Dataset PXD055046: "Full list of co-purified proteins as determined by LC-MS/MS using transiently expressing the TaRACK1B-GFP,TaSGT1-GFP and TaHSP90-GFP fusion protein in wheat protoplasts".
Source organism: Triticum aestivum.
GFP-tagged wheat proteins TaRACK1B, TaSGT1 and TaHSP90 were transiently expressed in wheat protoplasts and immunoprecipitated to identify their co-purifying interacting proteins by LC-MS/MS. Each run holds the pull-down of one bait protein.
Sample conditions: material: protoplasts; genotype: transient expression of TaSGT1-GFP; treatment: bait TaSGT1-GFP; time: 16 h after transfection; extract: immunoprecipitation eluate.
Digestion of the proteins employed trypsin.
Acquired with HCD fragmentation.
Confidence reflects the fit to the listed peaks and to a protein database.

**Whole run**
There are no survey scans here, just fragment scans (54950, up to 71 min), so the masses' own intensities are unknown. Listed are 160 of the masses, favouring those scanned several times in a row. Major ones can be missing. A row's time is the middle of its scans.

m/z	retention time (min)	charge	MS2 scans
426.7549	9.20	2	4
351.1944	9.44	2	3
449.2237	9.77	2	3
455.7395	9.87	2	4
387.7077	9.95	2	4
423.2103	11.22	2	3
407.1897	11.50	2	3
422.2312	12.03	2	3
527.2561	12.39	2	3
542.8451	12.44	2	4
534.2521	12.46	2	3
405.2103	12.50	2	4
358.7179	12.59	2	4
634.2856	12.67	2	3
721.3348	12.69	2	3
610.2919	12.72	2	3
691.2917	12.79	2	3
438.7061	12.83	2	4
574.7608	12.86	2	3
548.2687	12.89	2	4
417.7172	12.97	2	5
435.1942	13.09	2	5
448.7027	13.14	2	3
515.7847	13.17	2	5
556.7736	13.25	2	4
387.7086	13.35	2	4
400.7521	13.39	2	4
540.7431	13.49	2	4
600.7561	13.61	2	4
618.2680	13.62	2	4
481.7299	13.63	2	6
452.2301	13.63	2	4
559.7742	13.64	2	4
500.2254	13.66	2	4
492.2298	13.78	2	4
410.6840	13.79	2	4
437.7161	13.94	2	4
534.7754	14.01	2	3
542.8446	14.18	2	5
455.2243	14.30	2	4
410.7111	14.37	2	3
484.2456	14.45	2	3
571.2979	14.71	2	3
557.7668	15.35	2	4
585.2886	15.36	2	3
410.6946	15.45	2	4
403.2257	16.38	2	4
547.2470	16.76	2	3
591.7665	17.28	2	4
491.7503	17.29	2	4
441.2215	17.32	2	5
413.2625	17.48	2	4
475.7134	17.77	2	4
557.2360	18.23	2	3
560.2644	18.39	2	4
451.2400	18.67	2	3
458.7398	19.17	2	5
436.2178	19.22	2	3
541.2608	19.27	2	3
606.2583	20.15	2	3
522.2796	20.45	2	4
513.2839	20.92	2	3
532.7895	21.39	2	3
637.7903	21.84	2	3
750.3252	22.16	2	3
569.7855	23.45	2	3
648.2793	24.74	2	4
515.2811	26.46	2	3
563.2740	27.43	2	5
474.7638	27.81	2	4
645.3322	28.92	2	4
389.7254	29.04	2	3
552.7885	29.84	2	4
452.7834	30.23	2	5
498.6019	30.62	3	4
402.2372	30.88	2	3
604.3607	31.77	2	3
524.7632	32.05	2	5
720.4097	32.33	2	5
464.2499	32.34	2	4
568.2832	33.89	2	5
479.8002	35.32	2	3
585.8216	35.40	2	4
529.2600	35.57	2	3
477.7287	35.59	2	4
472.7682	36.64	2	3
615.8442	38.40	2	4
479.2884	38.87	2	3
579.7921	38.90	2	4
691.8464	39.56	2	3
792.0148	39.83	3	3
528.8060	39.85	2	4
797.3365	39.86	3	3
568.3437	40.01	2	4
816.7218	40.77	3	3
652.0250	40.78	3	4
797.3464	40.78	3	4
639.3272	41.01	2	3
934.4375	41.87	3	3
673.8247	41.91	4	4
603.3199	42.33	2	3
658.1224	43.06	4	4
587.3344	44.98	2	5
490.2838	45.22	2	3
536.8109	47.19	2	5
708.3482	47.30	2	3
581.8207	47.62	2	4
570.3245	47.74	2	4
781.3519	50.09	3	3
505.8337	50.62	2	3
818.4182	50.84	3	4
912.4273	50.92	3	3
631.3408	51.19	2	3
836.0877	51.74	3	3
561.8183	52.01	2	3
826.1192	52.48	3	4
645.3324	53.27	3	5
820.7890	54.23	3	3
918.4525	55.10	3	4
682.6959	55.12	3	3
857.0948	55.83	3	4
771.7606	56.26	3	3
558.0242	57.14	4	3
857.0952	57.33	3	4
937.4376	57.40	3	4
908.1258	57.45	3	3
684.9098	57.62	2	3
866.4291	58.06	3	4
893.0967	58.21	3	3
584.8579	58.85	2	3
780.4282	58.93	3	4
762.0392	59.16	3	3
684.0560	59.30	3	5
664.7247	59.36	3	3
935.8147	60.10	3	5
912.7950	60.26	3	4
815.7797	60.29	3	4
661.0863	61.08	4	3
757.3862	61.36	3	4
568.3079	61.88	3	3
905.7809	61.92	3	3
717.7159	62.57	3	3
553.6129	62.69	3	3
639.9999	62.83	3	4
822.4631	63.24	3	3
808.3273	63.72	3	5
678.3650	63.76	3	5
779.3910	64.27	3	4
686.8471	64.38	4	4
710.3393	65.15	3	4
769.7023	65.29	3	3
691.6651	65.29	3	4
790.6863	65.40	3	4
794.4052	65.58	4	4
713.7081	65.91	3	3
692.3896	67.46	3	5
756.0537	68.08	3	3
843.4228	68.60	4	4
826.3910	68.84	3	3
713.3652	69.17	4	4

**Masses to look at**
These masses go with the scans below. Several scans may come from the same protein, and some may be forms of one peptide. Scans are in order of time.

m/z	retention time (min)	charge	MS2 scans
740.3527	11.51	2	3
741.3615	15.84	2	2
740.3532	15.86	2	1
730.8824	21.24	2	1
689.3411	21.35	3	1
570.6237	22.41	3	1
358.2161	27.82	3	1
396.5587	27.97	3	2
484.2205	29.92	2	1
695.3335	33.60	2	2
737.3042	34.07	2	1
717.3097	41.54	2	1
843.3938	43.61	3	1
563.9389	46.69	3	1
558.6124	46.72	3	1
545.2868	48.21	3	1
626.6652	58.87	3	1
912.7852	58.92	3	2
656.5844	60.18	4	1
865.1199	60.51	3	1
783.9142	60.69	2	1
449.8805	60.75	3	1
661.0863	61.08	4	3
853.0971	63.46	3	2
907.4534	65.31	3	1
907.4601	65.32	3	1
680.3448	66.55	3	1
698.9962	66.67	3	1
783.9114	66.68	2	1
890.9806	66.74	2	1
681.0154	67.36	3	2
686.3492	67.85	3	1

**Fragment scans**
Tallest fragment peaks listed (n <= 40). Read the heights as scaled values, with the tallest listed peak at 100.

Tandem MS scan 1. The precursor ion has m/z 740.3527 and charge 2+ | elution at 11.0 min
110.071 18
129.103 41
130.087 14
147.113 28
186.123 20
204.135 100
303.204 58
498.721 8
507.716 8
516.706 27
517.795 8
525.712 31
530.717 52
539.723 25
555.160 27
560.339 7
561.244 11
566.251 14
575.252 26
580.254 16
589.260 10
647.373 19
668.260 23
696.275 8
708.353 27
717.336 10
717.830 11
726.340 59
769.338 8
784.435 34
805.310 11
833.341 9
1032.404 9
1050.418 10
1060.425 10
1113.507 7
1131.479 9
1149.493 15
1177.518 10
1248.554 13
Candidates: {"M[Oxidation]SGGD[Dehydrated]HIHSGTVVGK": "50%", "M[Oxidation]S[Dehydrated]GGDHIHSGTVVGK": "35%"}
Too few site-determining ions to place the modification firmly.
Source protein: Ribulose bisphosphate carboxylase large chain (rbcL, P11383)
Explained peaks for the leading candidate: y1 147.113 | y2 204.135 | y3 303.204 | y6 560.339 | y7 647.373 | y8 784.435 | y10^2+ 517.795 | b7 696.275 | b8 833.341 | b11^2+ 539.723 | b12 1177.518 | b12^2+ 589.260 | y1-H2O 129.103 | y1-NH3 130.087 | y2-H2O 186.123 | b8-CH4SO 769.338 | b11-H2O 1060.425 | b11-H2O^2+ 530.717 | b12-CH4SO 1113.507 | b12-H2O^2+ 580.254 | precursor-CH4SO^2+ 708.353 | Imm-H 110.071

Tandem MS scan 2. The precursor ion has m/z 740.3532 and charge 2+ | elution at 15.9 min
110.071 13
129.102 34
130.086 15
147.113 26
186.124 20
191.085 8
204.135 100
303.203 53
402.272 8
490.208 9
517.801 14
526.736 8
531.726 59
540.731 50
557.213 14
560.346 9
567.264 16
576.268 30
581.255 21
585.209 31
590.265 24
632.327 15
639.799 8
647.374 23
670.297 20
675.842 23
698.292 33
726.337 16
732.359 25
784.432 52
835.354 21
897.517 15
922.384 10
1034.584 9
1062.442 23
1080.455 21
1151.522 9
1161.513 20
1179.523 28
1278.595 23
Candidates: {"M[Oxidation]S[Dehydrated]GGDHIHSGTVVGK": "85%", "M[Oxidation]SGGD[Dehydrated]HIHSGTVVGK": "5%"}
Too few site-determining ions to place the modification firmly.
Source protein: Ribulose bisphosphate carboxylase large chain (rbcL, P11383)
Explained peaks for the leading candidate: y1 147.113 | y2 204.135 | y3 303.203 | y4 402.272 | y6 560.346 | y7 647.374 | y8 784.432 | y9 897.517 | y10 1034.584 | y13^2+ 632.327 | y1-H2O 129.102 | y1-NH3 130.086 | y2-H2O 186.124 | Imm-H 110.071

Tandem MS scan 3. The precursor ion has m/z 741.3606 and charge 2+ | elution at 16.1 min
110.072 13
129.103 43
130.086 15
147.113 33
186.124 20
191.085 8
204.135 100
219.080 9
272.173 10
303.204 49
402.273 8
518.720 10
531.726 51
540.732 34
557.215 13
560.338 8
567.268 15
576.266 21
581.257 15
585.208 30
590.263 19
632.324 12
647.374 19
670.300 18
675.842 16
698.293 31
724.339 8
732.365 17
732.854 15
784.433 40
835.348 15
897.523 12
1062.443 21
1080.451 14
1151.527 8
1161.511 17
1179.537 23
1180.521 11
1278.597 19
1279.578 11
Compared with scan 2, the neutral mass is about 2.01 Da heavier. Shared peaks include that scan's y2, y3, y4, y6, y7, y8, y9 and y13^2+.
Candidates: {"MSGGDHIHSGTVVGK": "99%"}
Source protein: Ribulose bisphosphate carboxylase large chain (rbcL, P11383)
Explained peaks: y1 147.113 | y2 204.135 | y3 303.204 | y4 402.273 | y6 560.338 | y7 647.374 | y8 784.433 | y9 897.523 | y13^2+ 632.324 | y14^2+ 675.842 | b2 219.080 | b6 585.208 | b7 698.293 | b8 835.348 | b11 1080.451 | b11^2+ 540.732 | b12 1179.537 | b12^2+ 590.263 | b13 1278.597 | y1-H2O 129.103 | y1-NH3 130.086 | y2-H2O 186.124 | b11-H2O 1062.443 | b11-H2O^2+ 531.726 | b12-H2O 1161.511 | b12-H2O^2+ 581.257 | a2 191.085 | a6 557.215 | a7 670.300 | a12 1151.527 | precursor-H2O^2+ 732.365 | precursor-NH3^2+ 732.854 | Imm-H 110.072

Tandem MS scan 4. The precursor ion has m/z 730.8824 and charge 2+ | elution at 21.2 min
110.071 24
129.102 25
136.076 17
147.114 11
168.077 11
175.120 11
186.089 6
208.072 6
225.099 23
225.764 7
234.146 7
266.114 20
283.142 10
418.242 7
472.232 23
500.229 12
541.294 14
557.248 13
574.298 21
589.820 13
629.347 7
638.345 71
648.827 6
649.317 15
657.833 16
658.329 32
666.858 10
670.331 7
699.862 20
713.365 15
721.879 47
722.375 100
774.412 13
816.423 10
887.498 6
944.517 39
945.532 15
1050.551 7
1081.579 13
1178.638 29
Candidates: {"QGPPHGIQVERDK": "99%"}
Source protein: Ribulose bisphosphate carboxylase large chain (rbcL, P11383)
Explained peaks: y1 147.114 | y3 418.242 | y6 774.412 | y7 887.498 | y8 944.517 | y9 1081.579 | y9^2+ 541.294 | y10 1178.638 | y10^2+ 589.820 | y11^2+ 638.345 | y12^2+ 666.858 | b2 186.089 | b3 283.142 | b12^2+ 657.833 | y1-H2O 129.102 | y11-H2O^2+ 629.347 | b2-H2O 168.077 | b3-NH3 266.114 | b5-NH3 500.229 | b6-NH3 557.248 | b7-NH3 670.331 | b12-H2O^2+ 648.827 | b12-NH3^2+ 649.317 | precursor-H2O^2+ 721.879 | precursor-NH3^2+ 722.375 | Imm-H 110.071

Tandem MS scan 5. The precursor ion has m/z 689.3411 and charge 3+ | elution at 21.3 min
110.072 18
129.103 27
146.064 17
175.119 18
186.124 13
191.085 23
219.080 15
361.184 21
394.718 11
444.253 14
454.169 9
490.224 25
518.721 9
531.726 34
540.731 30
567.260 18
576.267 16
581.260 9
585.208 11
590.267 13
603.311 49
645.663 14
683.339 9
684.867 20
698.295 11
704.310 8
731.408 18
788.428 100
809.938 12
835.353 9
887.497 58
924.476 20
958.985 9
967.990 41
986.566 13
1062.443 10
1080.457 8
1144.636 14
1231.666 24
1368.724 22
Compared with scan 3, the neutral mass is about 584.29 Da heavier. Shared peaks include that scan's b2, b6, b7, b8, b11, b11^2+ and b12^2+. Shifted by that mass: that scan's y1 to 731.408 (y6 here), y2 to 788.428 (y7 here), y3 to 887.497 (y8 here), y4 to 986.566 (y9 here), y6 to 1144.636 (y11 here).
Candidates: {"MSGGDHIHSGTVVGKLEGER": "99%"}
Source protein: Ribulose bisphosphate carboxylase large chain (rbcL, P11383)
Explained peaks: y1 175.119 | y3 361.184 | y4 490.224 | y5 603.311 | y6 731.408 | y7 788.428 | y7^2+ 394.718 | y8 887.497 | y8^2+ 444.253 | y9 986.566 | y11 1144.636 | y12 1231.666 | y13 1368.724 | y13^2+ 684.867 | y15^2+ 809.938 | y18^2+ 924.476 | y19^2+ 967.990 | y19^3+ 645.663 | b2 219.080 | b6 585.208 | b7 698.295 | b8 835.353 | b11 1080.457 | b11^2+ 540.731 | b12^2+ 590.267 | y19-H2O^2+ 958.985 | b11-H2O 1062.443 | b11-H2O^2+ 531.726 | b12-H2O^2+ 581.260 | a2 191.085 | precursor-H2O^3+ 683.339 | internal-GK 186.124 | Imm-H 110.072

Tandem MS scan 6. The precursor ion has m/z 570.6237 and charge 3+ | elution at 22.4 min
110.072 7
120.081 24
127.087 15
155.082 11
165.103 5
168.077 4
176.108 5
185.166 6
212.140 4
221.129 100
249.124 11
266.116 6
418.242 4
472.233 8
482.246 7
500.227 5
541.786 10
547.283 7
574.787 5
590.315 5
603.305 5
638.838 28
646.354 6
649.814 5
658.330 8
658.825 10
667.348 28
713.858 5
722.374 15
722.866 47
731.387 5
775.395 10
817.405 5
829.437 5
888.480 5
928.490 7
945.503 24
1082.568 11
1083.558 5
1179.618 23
Candidates: {"TFQGPPHGIQ[Deamidated]VERDK": "99%"}
Source protein: Ribulose bisphosphate carboxylase large chain (rbcL, P11383)
Explained peaks: y3 418.242 | y4 547.283 | y5 646.354 | y6 775.395 | y7 888.480 | y8 945.503 | y9 1082.568 | y9^2+ 541.786 | y10 1179.618 | y10^2+ 590.315 | y11^2+ 638.838 | y12^2+ 667.348 | b2 249.124 | y13-H2O^2+ 722.374 | y13-NH3^2+ 722.866 | a2 221.129 | internal-GP-CO 127.087 | internal-GP 155.082 | Imm-H 110.072 | Imm-F 120.081

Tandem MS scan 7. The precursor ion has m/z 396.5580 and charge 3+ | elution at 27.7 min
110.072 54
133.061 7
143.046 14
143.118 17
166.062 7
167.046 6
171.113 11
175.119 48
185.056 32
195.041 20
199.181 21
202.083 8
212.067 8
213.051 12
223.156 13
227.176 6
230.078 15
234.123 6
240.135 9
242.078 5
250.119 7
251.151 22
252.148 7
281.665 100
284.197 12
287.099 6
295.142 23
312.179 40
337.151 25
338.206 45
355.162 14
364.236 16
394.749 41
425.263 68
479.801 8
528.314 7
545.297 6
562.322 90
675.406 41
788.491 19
Candidates: {"DNGLLLHIHR": "99%"}
Source protein: Ribulose bisphosphate carboxylase large chain (rbcL, P11383)
Explained peaks: y1 175.119 | y2 312.179 | y3 425.263 | y4 562.322 | y4^2+ 281.665 | y5 675.406 | y5^2+ 338.206 | y6 788.491 | y6^2+ 394.749 | y8^2+ 479.801 | b2 230.078 | b3 287.099 | y4-NH3 545.297 | y9-NH3^2+ 528.314 | b2-H2O 212.067 | b2-NH3 213.051 | a2 202.083 | internal-GL-CO 143.118 | internal-GL 171.113 | internal-LL-CO 199.181 | internal-LH-CO 223.156 | internal-LL 227.176 | internal-LH 251.151 | internal-GLL 284.197 | internal-LLH 364.236 | Imm-H 110.072

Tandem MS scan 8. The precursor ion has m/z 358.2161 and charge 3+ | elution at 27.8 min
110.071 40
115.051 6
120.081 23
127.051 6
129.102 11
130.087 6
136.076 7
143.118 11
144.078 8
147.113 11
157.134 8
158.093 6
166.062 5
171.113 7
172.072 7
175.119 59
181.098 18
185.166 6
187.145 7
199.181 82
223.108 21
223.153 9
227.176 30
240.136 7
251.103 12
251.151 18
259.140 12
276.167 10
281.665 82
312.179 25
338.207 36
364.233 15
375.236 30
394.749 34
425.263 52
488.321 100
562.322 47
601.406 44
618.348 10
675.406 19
Against scan 7, this peptide measures about 115.03 Da lighter. The peaks in common include that scan's y1, y2, y3, y4, y4^2+, y5, y5^2+ and y6^2+. Shifted by that mass: that scan's b3 to 172.072 (b2 here).
Candidates: {"NGLLLHIHR": "99%"}
Source protein: Ribulose bisphosphate carboxylase large chain (rbcL, P11383)
Explained peaks: y1 175.119 | y2 312.179 | y3 425.263 | y4 562.322 | y4^2+ 281.665 | y5 675.406 | y5^2+ 338.207 | y6^2+ 394.749 | b2 172.072 | y1-NH3 158.093 | a2 144.078 | internal-GL-CO 143.118 | internal-GL 171.113 | internal-LL-CO 199.181 | internal-LL 227.176 | internal-LH 251.151 | internal-LLH 364.233 | Imm-H 110.071

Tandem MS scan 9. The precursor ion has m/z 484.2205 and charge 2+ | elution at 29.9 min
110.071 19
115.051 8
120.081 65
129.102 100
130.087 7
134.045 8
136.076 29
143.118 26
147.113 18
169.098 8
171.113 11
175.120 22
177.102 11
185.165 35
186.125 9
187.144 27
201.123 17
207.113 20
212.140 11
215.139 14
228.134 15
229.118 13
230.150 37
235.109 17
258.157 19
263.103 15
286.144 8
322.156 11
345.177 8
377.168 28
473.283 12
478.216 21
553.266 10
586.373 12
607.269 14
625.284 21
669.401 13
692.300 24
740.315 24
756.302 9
Candidates: {"GGLDFTKDD": "99%"}
Source protein: Ribulose bisphosphate carboxylase large chain (rbcL, P11383)
Explained peaks: y1 134.045 | y3 377.168 | y4 478.216 | y5 625.284 | y6 740.315 | b2 115.051 | b3 228.134 | y5-H2O 607.269 | internal-TKD 345.177 | Imm-F 120.081

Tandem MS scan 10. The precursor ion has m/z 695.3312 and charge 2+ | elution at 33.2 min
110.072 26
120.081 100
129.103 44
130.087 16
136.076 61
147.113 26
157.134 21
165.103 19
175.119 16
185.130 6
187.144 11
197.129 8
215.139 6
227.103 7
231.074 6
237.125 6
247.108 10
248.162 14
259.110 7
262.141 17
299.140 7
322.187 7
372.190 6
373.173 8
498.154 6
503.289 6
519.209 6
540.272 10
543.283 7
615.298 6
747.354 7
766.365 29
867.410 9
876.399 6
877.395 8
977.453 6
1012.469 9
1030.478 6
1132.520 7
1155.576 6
Candidates: no reliable match

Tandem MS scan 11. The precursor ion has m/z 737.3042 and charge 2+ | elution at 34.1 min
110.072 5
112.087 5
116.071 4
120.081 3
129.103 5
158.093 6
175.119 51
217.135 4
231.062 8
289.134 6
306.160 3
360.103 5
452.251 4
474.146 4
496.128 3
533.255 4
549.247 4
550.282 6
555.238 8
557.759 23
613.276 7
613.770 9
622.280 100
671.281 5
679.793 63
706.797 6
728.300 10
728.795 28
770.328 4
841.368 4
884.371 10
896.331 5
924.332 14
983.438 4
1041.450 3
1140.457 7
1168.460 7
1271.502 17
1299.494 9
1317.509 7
Candidates: unidentified

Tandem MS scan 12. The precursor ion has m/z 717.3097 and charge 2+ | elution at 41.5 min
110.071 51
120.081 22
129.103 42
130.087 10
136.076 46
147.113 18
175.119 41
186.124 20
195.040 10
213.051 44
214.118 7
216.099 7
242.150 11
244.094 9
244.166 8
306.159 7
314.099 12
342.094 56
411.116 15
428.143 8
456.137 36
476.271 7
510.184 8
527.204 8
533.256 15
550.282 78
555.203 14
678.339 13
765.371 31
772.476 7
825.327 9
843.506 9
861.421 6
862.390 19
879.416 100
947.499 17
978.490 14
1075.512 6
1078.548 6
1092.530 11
Candidates: {"D[Dehydrated]DENVNSQPFMR": "45%", "DD[Dehydrated]ENVNSQPFMR": "45%"}
Too few site-determining ions to place the modification firmly.
Source protein: Ribulose bisphosphate carboxylase large chain (rbcL, P11383)
Explained peaks for the leading candidate: y1 175.119 | y2 306.159 | y4 550.282 | y5 678.339 | y6 765.371 | y7 879.416 | y8 978.490 | y9 1092.530 | b2 213.051 | b3 342.094 | b4 456.137 | b5 555.203 | y4-NH3 533.256 | y7-NH3 862.390 | b2-H2O 195.040 | a3 314.099 | a4 428.143 | internal-NV-CO 186.124 | internal-NV 214.118 | internal-SQ 216.099 | internal-EN 244.094 | Imm-F 120.081

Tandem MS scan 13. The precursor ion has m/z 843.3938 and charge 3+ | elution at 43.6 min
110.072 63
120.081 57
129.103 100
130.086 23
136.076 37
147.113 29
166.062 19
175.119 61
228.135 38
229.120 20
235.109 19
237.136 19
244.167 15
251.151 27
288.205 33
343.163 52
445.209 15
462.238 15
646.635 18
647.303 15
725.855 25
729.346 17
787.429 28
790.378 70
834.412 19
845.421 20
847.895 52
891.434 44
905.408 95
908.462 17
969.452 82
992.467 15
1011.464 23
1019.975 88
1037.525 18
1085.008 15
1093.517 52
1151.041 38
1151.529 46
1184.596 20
Candidates: {"GGLDFTKDDENVNSQPFM[Oxidation]RWR": "99%"}
Source protein: Ribulose bisphosphate carboxylase large chain (rbcL, P11383)
Explained peaks: y1 175.119 | y6 908.462 | y11^2+ 725.855 | y12^2+ 790.378 | y13^2+ 847.895 | y14^2+ 905.408 | y15^2+ 969.452 | y16^2+ 1019.975 | y17^2+ 1093.517 | y18^2+ 1151.041 | b3 228.135 | b4 343.163 | b8 834.412 | y4-NH3 647.303 | y6-NH3 891.434 | y16-NH3^2+ 1011.464 | y17-NH3^2+ 1085.008 | internal-LD 229.120 | Imm-F 120.081

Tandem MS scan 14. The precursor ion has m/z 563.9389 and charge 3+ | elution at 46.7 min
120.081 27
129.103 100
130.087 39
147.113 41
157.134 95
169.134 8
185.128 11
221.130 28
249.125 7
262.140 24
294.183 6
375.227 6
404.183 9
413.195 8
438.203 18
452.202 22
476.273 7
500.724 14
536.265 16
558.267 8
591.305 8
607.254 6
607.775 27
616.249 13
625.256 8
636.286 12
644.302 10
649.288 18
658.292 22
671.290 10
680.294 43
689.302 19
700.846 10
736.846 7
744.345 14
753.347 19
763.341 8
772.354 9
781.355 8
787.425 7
Candidates: {"AIKFEFEPVDTIDK + a calcium ion in place of two protons (+37.947 Da) (site open)": "90%"}
Source protein: Ribulose bisphosphate carboxylase large chain (rbcL, P11383)
Explained peaks: y1 147.113 | y2 262.140 | y3 375.227 | y4 476.273 | y5 591.305 | y7 787.425 | y11^2+ 689.302 | y12^2+ 753.347 | b2 185.128 | b7^2+ 452.202 | b8^2+ 500.724 | b10^2+ 607.775 | b11^2+ 658.292 | b13^2+ 772.354 | y1-H2O 129.103 | y1-NH3 130.087 | y10-NH3^2+ 607.254 | y11-H2O^2+ 680.294 | y12-H2O^2+ 744.345 | b11-H2O^2+ 649.288 | b13-H2O^2+ 763.341 | a2 157.134 | precursor-NH3^3+ 558.267 | Imm-F 120.081

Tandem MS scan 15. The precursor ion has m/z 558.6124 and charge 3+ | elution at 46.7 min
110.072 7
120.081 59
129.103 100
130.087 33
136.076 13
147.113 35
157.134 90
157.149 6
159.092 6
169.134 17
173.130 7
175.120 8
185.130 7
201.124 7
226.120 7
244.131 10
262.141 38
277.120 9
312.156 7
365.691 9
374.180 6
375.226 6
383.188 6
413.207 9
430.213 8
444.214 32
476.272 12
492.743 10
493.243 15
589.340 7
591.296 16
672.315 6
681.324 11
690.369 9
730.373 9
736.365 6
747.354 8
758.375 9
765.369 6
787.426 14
Relative to scan 14, this peptide measures about 15.98 Da lighter. Recurring here: that scan's b2, y1, y2, y3, y4, y5 and y7. Shifted by that mass, divided by the ion's charge: scan 14's b7^2+ to 444.214, b8^2+ to 492.743, y11^2+ to 681.324.
Candidates: {"AIKFEFEPVDTIDK with a sodium ion in place of a proton (+21.982 Da) (unlocalised)": "90%"}
Source protein: Ribulose bisphosphate carboxylase large chain (rbcL, P11383)
Explained peaks: y1 147.113 | y2 262.141 | y3 375.226 | y4 476.272 | y5 591.296 | y6 690.369 | y7 787.426 | y11^2+ 681.324 | b2 185.130 | b6 758.375 | b7^2+ 444.214 | b8^2+ 492.743 | y1-H2O 129.103 | y1-NH3 130.087 | y2-H2O 244.131 | y11-H2O^2+ 672.315 | y12-H2O^2+ 736.365 | a2 157.134 | internal-FE 277.120 | internal-PVD 312.156 | internal-PVDT 413.207 | Imm-F 120.081

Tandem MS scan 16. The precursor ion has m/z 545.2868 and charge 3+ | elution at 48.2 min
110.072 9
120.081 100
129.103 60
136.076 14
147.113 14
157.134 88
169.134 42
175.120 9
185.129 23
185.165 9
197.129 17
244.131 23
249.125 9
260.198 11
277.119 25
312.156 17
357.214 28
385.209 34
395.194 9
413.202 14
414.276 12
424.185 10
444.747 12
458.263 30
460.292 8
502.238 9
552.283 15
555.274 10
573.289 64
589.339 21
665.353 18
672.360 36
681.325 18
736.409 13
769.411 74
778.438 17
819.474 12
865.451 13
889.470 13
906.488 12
Candidates: {"AIKFEFEPVDTID[Dehydrated]K": "85%"}
Source protein: Ribulose bisphosphate carboxylase large chain (rbcL, P11383)
Explained peaks: y1 147.113 | y2 244.131 | y3 357.214 | y4 458.263 | y5 573.289 | y6 672.360 | y7 769.411 | y7^2+ 385.209 | b2 185.129 | b4 460.292 | b5 589.339 | b6 736.409 | b7 865.451 | y1-H2O 129.103 | y5-H2O 555.274 | a2 157.134 | internal-PV-CO 169.134 | internal-PV 197.129 | internal-FE-CO 249.125 | internal-FE 277.119 | internal-PVD 312.156 | internal-PVDT 413.202 | internal-FEF 424.185 | internal-KFEF 552.283 | Imm-F 120.081

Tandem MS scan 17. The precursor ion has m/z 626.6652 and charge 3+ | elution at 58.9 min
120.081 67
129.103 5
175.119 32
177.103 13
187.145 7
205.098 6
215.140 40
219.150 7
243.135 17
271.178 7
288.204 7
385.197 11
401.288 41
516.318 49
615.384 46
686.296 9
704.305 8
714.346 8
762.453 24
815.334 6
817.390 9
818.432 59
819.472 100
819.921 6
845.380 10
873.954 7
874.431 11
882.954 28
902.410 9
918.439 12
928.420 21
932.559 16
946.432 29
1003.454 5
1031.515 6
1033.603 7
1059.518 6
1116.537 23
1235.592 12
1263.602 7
Candidates: {"LEGEREMTLGFVDLLR": "99%"}
Source protein: Ribulose bisphosphate carboxylase large chain (rbcL, P11383)
Explained peaks: y1 175.119 | y2 288.204 | y3 401.288 | y4 516.318 | y5 615.384 | y6 762.453 | y7 819.472 | y8 932.559 | y9 1033.603 | y14^2+ 818.432 | y15^2+ 882.954 | b2 243.135 | b6 714.346 | b7 845.380 | b8 946.432 | b9 1059.518 | b10 1116.537 | b11 1263.602 | y2-NH3 271.178 | y15-H2O^2+ 873.954 | b8-H2O 928.420 | a2 215.140 | a7 817.390 | a8 918.439 | internal-GF-CO 177.103 | internal-GF 205.098 | Imm-F 120.081

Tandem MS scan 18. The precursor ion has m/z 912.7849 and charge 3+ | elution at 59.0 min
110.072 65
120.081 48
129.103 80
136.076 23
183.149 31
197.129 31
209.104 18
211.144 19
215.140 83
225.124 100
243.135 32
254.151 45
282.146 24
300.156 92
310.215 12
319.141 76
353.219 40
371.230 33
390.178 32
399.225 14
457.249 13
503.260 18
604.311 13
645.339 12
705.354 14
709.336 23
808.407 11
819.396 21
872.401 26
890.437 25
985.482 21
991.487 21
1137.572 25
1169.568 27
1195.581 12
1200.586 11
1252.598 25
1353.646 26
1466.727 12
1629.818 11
Candidates: {"ELGVPIVM[Oxidation]HDYLTGGFTANTTLAHY": "90%", "ELGVP[Oxidation]IVMHDYLTGGFTANTTLAHY": "5%"}
Too few site-determining ions to place the modification firmly.
Source protein: Ribulose bisphosphate carboxylase large chain (rbcL, P11383)
Explained peaks for the leading candidate: y2 319.141 | y3 390.178 | y4 503.260 | y5 604.311 | y6 705.354 | y7 819.396 | y8 890.437 | y9 991.487 | y11 1195.581 | y12 1252.598 | y13 1353.646 | y14 1466.727 | y21^2+ 1169.568 | b2 243.135 | b3 300.156 | b4 399.225 | y21-CH4SO^2+ 1137.572 | b2-H2O 225.124 | b3-H2O 282.146 | a2 215.140 | a4 371.230 | internal-PI-CO 183.149 | internal-VP 197.129 | internal-AH 209.104 | internal-PI 211.144 | internal-GVP 254.151 | internal-VPI 310.215 | internal-PIVM[Oxidation] 457.249 | internal-PIVM[Oxidation]HD 709.336 | Imm-H 110.072 | Imm-F 120.081 | Imm-Y 136.076

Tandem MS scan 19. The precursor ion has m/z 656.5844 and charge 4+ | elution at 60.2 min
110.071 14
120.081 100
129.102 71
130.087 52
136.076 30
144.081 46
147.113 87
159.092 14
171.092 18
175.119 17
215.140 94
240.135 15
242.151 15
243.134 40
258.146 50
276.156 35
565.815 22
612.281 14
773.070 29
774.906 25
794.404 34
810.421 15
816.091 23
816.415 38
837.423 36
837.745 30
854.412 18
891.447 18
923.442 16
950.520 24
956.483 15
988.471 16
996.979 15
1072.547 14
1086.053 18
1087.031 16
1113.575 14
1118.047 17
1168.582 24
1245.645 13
Candidates: {"LEGEREM[Oxidation]TLGFVDLLRD[Dehydrated]DFIEK": "15%", "LEGEREM[Oxidation]TLGFVDLLRDD[Dehydrated]FIEK": "15%"}
Too few site-determining ions to place the modification firmly.
Source protein: Ribulose bisphosphate carboxylase large chain (rbcL, P11383), if the peptide is right
Explained peaks for the leading candidate: y1 147.113 | y2 276.156 | y9^2+ 565.815 | y10 1245.645 | y13^2+ 774.906 | y20^3+ 794.404 | y21^3+ 837.423 | b2 243.134 | b19^2+ 1118.047 | y1-H2O 129.102 | y1-NH3 130.087 | y2-H2O 258.146 | a2 215.140 | Imm-F 120.081

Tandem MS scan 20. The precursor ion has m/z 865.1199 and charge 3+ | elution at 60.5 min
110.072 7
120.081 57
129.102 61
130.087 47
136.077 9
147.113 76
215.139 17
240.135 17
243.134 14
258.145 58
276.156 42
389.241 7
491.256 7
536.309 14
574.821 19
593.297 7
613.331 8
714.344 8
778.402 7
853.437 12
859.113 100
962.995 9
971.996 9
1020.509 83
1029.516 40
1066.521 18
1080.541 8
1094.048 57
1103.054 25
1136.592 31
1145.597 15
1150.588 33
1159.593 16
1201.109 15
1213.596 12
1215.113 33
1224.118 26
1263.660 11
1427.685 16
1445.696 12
Candidates: {"LEGEREVTLGFVDLLRDDFIEK": "90%"}
Source protein: a variant or close relative of Ribulose bisphosphate carboxylase large chain (rbcL, P11383)
Explained peaks: y1 147.113 | y2 276.156 | y3 389.241 | y4 536.309 | y9^2+ 574.821 | y10 1263.660 | b2 243.134 | b6 714.344 | b19^2+ 1103.054 | b21^2+ 1224.118 | y1-H2O 129.102 | y1-NH3 130.087 | y2-H2O 258.145 | b19-H2O^2+ 1094.048 | b21-H2O^2+ 1215.113 | a2 215.139 | precursor-H2O^3+ 859.113 | Imm-F 120.081

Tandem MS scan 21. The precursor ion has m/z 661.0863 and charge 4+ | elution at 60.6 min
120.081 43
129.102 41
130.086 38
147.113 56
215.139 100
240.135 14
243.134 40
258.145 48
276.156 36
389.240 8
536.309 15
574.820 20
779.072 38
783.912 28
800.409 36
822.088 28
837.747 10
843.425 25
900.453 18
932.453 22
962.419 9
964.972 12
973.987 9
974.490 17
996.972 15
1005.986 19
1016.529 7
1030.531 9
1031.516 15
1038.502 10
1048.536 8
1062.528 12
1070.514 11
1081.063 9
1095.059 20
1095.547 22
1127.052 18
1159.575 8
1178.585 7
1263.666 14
Candidates: {"LEGEREM[Oxidation]TLGFVDLLRDDFIEK": "90%"}
Source protein: Ribulose bisphosphate carboxylase large chain (rbcL, P11383)
Explained peaks: y1 147.113 | y2 276.156 | y3 389.240 | y4 536.309 | y9^2+ 574.820 | y10 1263.666 | y13^2+ 783.912 | y20^3+ 800.409 | y21^3+ 843.425 | b2 243.134 | b8 962.419 | b19^2+ 1127.052 | y1-H2O 129.102 | y1-NH3 130.086 | y2-H2O 258.145 | a2 215.139 | Imm-F 120.081

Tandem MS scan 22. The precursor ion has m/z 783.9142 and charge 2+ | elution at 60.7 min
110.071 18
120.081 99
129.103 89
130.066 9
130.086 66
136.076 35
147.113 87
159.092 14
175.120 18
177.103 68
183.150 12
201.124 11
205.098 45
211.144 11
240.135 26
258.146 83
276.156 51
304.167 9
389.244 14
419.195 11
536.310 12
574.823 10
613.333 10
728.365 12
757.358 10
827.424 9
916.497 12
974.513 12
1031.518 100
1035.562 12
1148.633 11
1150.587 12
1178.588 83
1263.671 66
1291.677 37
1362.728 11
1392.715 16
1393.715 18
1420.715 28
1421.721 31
Compared with scan 20, this peptide measures about 1026.52 Da lighter. The peaks in common include scan 20's y1, y2, y3, y4, y9^2+ and y10.
Candidates: {"GFVDLLRDDFIEK": "99%"}
Source protein: Ribulose bisphosphate carboxylase large chain (rbcL, P11383)
Explained peaks: y1 147.113 | y2 276.156 | y3 389.244 | y4 536.310 | y8 1035.562 | y9 1148.633 | y9^2+ 574.823 | y10 1263.671 | y11 1362.728 | b2 205.098 | b3 304.167 | b4 419.195 | b8 916.497 | b9 1031.518 | b10 1178.588 | b11 1291.677 | b12 1420.715 | y1-H2O 129.103 | y1-NH3 130.086 | y2-H2O 258.146 | a2 177.103 | a10 1150.587 | a12 1392.715 | Imm-F 120.081 | a12 13C 1393.715 | b12 13C 1421.721

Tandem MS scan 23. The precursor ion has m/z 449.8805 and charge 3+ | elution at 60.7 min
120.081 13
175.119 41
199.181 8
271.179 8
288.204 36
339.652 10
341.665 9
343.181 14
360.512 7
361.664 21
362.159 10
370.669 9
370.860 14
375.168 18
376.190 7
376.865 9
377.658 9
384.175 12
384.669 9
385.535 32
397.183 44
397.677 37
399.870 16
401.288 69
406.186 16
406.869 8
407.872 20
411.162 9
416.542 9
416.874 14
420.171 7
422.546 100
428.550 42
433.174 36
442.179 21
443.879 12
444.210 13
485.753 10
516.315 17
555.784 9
Candidates: {"EM[Oxidation]TLGFVDLLR + a calcium ion in place of two protons (+37.947 Da) (site open)": "30%"}
Source protein: Ribulose bisphosphate carboxylase large chain (rbcL, P11383), if the peptide is right
Explained peaks: y1 175.119 | y2 288.204 | y3 401.288 | y8^2+ 485.753 | y10^3+ 406.869 | y2-NH3 271.179 | precursor-CH4SO^3+ 428.550 | precursor-H2O^3+ 443.879 | precursor-NH3^3+ 444.210 | Imm-F 120.081

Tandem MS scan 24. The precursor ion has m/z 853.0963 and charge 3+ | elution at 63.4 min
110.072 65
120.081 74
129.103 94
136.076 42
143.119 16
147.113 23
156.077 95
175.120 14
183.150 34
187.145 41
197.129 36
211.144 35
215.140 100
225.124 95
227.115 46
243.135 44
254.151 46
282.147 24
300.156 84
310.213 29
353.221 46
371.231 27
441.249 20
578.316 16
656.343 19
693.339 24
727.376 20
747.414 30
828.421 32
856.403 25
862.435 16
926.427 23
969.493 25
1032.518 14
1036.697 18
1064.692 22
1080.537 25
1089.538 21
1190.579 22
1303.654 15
Candidates: {"ELGVPIVMHDYLTGGFTANTTLAH": "99%"}
Source protein: Ribulose bisphosphate carboxylase large chain (rbcL, P11383)
Explained peaks: y1 156.077 | y2 227.115 | y4 441.249 | y6 656.343 | y7 727.376 | y8 828.421 | y10 1032.518 | y11 1089.538 | y12 1190.579 | y13 1303.654 | b2 243.135 | b3 300.156 | b2-H2O 225.124 | b3-H2O 282.147 | a2 215.140 | internal-PI-CO 183.150 | internal-VP 197.129 | internal-PI 211.144 | internal-GVP 254.151 | internal-VPI 310.213 | internal-PIVMH 578.316 | internal-PIVMHD 693.339 | Imm-H 110.072 | Imm-F 120.081 | Imm-Y 136.076

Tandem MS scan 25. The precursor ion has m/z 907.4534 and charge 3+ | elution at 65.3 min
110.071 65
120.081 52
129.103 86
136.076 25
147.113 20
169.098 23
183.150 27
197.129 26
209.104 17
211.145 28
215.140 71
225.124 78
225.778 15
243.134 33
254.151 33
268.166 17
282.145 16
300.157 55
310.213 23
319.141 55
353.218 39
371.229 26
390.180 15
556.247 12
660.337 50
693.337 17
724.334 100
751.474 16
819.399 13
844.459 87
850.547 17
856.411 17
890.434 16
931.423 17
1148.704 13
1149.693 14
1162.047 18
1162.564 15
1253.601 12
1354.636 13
Compared with scan 18, the neutral mass is about 15.99 Da lighter. The peaks in common include that scan's b2, b3, y2, y3, y7 and y8.
Candidates: {"ELGVPIVMHDYLTGGFTANTTLAHY": "90%"}
Source protein: Ribulose bisphosphate carboxylase large chain (rbcL, P11383)
Explained peaks: y2 319.141 | y3 390.180 | y7 819.399 | y8 890.434 | b2 243.134 | b3 300.157 | b2-H2O 225.124 | b3-H2O 282.145 | a2 215.140 | internal-GVP 254.151 | internal-VPI 310.213 | internal-PIVMHD 693.337 | Imm-H 110.071 | Imm-F 120.081 | Imm-Y 136.076

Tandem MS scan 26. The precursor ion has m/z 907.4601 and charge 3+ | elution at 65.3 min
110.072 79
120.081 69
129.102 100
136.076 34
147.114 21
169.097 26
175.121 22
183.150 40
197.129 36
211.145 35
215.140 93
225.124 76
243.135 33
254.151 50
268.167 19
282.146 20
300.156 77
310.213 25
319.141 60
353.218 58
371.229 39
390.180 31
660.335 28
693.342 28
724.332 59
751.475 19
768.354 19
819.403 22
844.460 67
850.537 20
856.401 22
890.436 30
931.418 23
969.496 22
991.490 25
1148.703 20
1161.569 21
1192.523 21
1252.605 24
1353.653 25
Same precursor as scan 25 and at about the same time. Recurring here: scan 25's b2, b3, y2, y3, y7 and y8.
Candidates: {"ELGVPIVMHDYLTGGFTANTTLAHY": "90%"}
Source protein: Ribulose bisphosphate carboxylase large chain (rbcL, P11383)
Explained peaks: y2 319.141 | y3 390.180 | y7 819.403 | y8 890.436 | y9 991.490 | y12 1252.605 | y13 1353.653 | y21^2+ 1161.569 | b2 243.135 | b3 300.156 | b2-H2O 225.124 | b3-H2O 282.146 | a2 215.140 | internal-PI-CO 183.150 | internal-VP 197.129 | internal-PI 211.145 | internal-GVP 254.151 | internal-VPI 310.213 | internal-PIVMHD 693.342 | Imm-H 110.072 | Imm-F 120.081 | Imm-Y 136.076

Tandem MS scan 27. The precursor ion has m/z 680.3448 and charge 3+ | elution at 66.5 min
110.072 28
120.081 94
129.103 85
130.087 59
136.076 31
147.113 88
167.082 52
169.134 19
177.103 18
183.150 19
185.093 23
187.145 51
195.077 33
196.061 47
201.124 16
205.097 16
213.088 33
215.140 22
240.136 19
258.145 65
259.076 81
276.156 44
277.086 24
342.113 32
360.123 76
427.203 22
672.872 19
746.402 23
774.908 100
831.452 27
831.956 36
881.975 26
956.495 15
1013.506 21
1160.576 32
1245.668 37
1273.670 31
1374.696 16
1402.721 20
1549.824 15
Candidates: {"EM[Oxidation]TLGFVD[Dehydrated]LLRDDFIEK": "30%", "EM[Oxidation]TLGFVDLLRD[Dehydrated]DFIEK": "25%", "EM[Oxidation]TLGFVDLLRDD[Dehydrated]FIEK": "25%", "EM[Oxidation]TLGFVDLLRDDFIE[Dehydrated]K": "10%"}
Too few site-determining ions to place the modification firmly.
Source protein: Ribulose bisphosphate carboxylase large chain (rbcL, P11383)
Explained peaks for the leading candidate: y1 147.113 | y2 276.156 | y11^2+ 672.872 | y12^2+ 746.402 | y13^2+ 774.908 | y14^2+ 831.452 | y15^2+ 881.975 | b2 277.086 | b11 1273.670 | y1-H2O 129.103 | y1-NH3 130.087 | y2-H2O 258.145 | b2-CH4SO 213.088 | b2-H2O 259.076 | b3-H2O 360.123 | a11 1245.668 | internal-GF-CO 177.103 | internal-TL-CO 187.145 | internal-GF 205.097 | internal-TL 215.140 | Imm-F 120.081 | y14^2+ 13C 831.956

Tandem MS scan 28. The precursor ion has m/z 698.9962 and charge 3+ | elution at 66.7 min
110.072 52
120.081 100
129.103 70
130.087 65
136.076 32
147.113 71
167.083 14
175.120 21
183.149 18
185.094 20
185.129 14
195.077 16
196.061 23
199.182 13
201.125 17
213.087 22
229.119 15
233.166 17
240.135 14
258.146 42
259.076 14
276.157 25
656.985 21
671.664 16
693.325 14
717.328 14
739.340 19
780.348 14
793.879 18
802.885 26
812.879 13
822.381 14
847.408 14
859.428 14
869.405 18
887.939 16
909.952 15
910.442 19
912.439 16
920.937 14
Candidates: {"EM[Oxidation]TLGFVDLLRDDFIEK + a calcium ion in place of two protons (+37.947 Da) (site open)": "40%"}
Source protein: Ribulose bisphosphate carboxylase large chain (rbcL, P11383), if the peptide is right
Explained peaks: y1 147.113 | y2 276.157 | y13^2+ 802.885 | y14^2+ 859.428 | y15^2+ 909.952 | b13^2+ 780.348 | y1-H2O 129.103 | y1-NH3 130.087 | y2-H2O 258.146 | y13-H2O^2+ 793.879 | b2-CH4SO 213.087 | b2-H2O 259.076 | precursor-NH3^3+ 693.325 | Imm-F 120.081

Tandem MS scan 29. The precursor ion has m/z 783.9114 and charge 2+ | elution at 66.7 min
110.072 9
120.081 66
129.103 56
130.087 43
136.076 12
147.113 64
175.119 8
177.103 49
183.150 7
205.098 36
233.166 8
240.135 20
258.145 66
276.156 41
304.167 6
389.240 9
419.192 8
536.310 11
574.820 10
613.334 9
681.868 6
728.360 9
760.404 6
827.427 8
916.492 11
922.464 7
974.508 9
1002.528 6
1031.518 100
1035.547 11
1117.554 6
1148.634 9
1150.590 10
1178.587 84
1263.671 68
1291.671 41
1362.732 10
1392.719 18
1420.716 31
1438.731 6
The same precursor as scan 22, but 6 min later. The peaks in common include that scan's y2, y3, y4, y8, y9, y9^2+, y10 and y11.
Candidates: {"GFVDLLRDDFIEK": "99%"}
Source protein: Ribulose bisphosphate carboxylase large chain (rbcL, P11383)
Explained peaks: y1 147.113 | y2 276.156 | y3 389.240 | y4 536.310 | y7 922.464 | y8 1035.547 | y9 1148.634 | y9^2+ 574.820 | y10 1263.671 | y11 1362.732 | y11^2+ 681.868 | b2 205.098 | b3 304.167 | b4 419.192 | b8 916.492 | b9 1031.518 | b10 1178.587 | b11 1291.671 | b12 1420.716 | y1-H2O 129.103 | y1-NH3 130.087 | y2-H2O 258.145 | a2 177.103 | a10 1150.590 | a12 1392.719 | Imm-F 120.081

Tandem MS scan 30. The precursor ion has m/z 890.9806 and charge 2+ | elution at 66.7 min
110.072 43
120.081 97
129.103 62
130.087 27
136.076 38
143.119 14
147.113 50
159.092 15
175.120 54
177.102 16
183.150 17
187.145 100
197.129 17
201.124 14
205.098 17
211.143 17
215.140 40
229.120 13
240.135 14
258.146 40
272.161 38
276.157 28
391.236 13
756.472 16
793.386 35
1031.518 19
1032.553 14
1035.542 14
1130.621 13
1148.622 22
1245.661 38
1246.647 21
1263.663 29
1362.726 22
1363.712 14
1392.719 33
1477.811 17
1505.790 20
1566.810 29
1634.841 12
Relative to scan 22, this peptide measures about 214.13 Da heavier. Recurring here: scan 22's y1, y2, y8, y9, y10 and y11. Moved by the same mass: that scan's b8 to 1130.621 (b10 here), b9 to 1245.661 (b11 here), b10 to 1392.719 (b12 here), b11 to 1505.790 (b13 here), b12 to 1634.841 (b14 here).
Candidates: {"TLGFVDLLRDDFIEK": "99%"}
Source protein: Ribulose bisphosphate carboxylase large chain (rbcL, P11383)
Explained peaks: y1 147.113 | y2 276.157 | y8 1035.542 | y9 1148.622 | y10 1263.663 | y11 1362.726 | y13 1566.810 | b2 215.140 | b3 272.161 | b10 1130.621 | b11 1245.661 | b12 1392.719 | b13 1505.790 | b14 1634.841 | y1-H2O 129.103 | y1-NH3 130.087 | y2-H2O 258.146 | y10-NH3 1246.647 | b2-H2O 197.129 | a2 187.145 | a13 1477.811 | internal-GF-CO 177.102 | internal-DL-CO 201.124 | internal-GF 205.098 | internal-DL 229.120 | Imm-F 120.081

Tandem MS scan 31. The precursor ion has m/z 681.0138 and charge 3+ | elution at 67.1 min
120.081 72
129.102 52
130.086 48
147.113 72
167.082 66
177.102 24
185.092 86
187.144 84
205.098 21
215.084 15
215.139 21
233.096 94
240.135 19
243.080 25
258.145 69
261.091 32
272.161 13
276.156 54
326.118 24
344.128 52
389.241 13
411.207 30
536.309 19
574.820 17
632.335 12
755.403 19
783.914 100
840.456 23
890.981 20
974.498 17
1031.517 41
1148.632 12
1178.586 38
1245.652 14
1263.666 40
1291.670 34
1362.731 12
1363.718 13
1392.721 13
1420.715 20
Relative to scan 30, this peptide measures about 260.07 Da heavier. Shared peaks include that scan's y1, y2, y9, y10 and y11.
Candidates: {"EMTLGFVDLLRDDFIEK": "99%"}
Source protein: Ribulose bisphosphate carboxylase large chain (rbcL, P11383)
Explained peaks: y1 147.113 | y2 276.156 | y3 389.241 | y4 536.309 | y9 1148.632 | y9^2+ 574.820 | y10 1263.666 | y10^2+ 632.335 | y11 1362.731 | y12^2+ 755.403 | y13^2+ 783.914 | y14^2+ 840.456 | y15^2+ 890.981 | b2 261.091 | y1-H2O 129.102 | y1-NH3 130.086 | y2-H2O 258.145 | y10-H2O 1245.652 | b2-H2O 243.080 | b3-H2O 344.128 | a2 233.096 | internal-GF-CO 177.102 | internal-TL-CO 187.144 | internal-GF 205.098 | internal-TL 215.139 | internal-TLG 272.161 | Imm-F 120.081

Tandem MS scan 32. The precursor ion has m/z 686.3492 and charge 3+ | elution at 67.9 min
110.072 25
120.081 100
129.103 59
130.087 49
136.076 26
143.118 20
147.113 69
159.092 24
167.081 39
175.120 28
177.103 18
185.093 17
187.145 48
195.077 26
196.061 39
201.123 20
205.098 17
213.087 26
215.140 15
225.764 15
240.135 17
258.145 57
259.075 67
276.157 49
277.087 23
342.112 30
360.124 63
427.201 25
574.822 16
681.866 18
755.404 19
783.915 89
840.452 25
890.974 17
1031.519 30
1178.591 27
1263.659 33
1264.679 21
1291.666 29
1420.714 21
Relative to scan 31, this peptide measures about 16.01 Da heavier. Recurring here: that scan's y1, y2, y9^2+, y10, y12^2+, y13^2+, y14^2+ and y15^2+.
Candidates: {"EM[Oxidation]TLGFVDLLRDDFIEK": "99%"}
Source protein: Ribulose bisphosphate carboxylase large chain (rbcL, P11383)
Explained peaks: y1 147.113 | y2 276.157 | y9^2+ 574.822 | y10 1263.659 | y11^2+ 681.866 | y12^2+ 755.404 | y13^2+ 783.915 | y14^2+ 840.452 | y15^2+ 890.974 | b2 277.087 | b11 1291.666 | y1-H2O 129.103 | y1-NH3 130.087 | y2-H2O 258.145 | b2-CH4SO 213.087 | b2-H2O 259.075 | b3-H2O 360.124 | internal-GF-CO 177.103 | internal-TL-CO 187.145 | internal-GF 205.098 | internal-TL 215.140 | Imm-F 120.081

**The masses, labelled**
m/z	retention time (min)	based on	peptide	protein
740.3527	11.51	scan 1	M[Oxidation]SGGD[Dehydrated]HIHSGTVVGK (site uncertain)	rbcL
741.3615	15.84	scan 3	MSGGDHIHSGTVVGK	rbcL
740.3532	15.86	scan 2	M[Oxidation]S[Dehydrated]GGDHIHSGTVVGK (site uncertain)	rbcL
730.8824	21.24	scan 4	QGPPHGIQVERDK	rbcL
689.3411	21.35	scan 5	MSGGDHIHSGTVVGKLEGER	rbcL
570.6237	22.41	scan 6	TFQGPPHGIQ[Deamidated]VERDK	rbcL
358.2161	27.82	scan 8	NGLLLHIHR	rbcL
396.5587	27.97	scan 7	DNGLLLHIHR	rbcL
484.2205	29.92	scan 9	GGLDFTKDD	rbcL
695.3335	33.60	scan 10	unlabelled	-
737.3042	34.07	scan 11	unlabelled	-
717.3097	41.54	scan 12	D[Dehydrated]DENVNSQPFMR (site uncertain)	rbcL
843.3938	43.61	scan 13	GGLDFTKDDENVNSQPFM[Oxidation]RWR	rbcL
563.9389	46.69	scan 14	AIKFEFEPVDTIDK and a calcium ion in place of two protons (+37.947 Da), position not fixed by the fragments	rbcL
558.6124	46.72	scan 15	AIKFEFEPVDTIDK, carrying a sodium ion in place of a proton (+21.982 Da) at an undetermined site	rbcL
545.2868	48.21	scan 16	AIKFEFEPVDTID[Dehydrated]K	rbcL
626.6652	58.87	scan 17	LEGEREMTLGFVDLLR	rbcL
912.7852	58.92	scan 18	ELGVPIVM[Oxidation]HDYLTGGFTANTTLAHY (site uncertain)	rbcL
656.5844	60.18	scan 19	LEGEREM[Oxidation]TLGFVDLLRD[Dehydrated]DFIEK (only a guess)	rbcL, if the peptide is right
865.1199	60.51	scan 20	LEGEREVTLGFVDLLRDDFIEK	a variant or close relative of rbcL
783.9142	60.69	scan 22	GFVDLLRDDFIEK	rbcL
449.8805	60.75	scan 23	EM[Oxidation]TLGFVDLLR, carrying a calcium ion in place of two protons (+37.947 Da) at an undetermined site (only a guess)	rbcL, if the peptide is right
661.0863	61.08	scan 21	LEGEREM[Oxidation]TLGFVDLLRDDFIEK	rbcL
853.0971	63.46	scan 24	ELGVPIVMHDYLTGGFTANTTLAH	rbcL
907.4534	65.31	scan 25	ELGVPIVMHDYLTGGFTANTTLAHY	rbcL
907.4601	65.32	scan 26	ELGVPIVMHDYLTGGFTANTTLAHY	rbcL
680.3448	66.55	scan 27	EM[Oxidation]TLGFVD[Dehydrated]LLRDDFIEK (site uncertain)	rbcL
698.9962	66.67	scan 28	EM[Oxidation]TLGFVDLLRDDFIEK, carrying a calcium ion in place of two protons (+37.947 Da) at an undetermined site (only a guess)	rbcL, if the peptide is right
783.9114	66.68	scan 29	GFVDLLRDDFIEK	rbcL
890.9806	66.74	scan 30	TLGFVDLLRDDFIEK	rbcL
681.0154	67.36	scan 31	EMTLGFVDLLRDDFIEK	rbcL
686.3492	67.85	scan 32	EM[Oxidation]TLGFVDLLRDDFIEK	rbcL

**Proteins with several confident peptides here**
- Scans 1, 2, 3, 4, 5, 6, 7, 8, 9, 12, 13, 14, 15, 16, 17, 18, 20, 21, 22, 24, 25, 26, 27, 29, 30, 31 and 32: 18 peptides of Ribulose bisphosphate carboxylase large chain (rbcL, P11383) or of its close relatives. Scans 19, 23 and 28 may belong here too.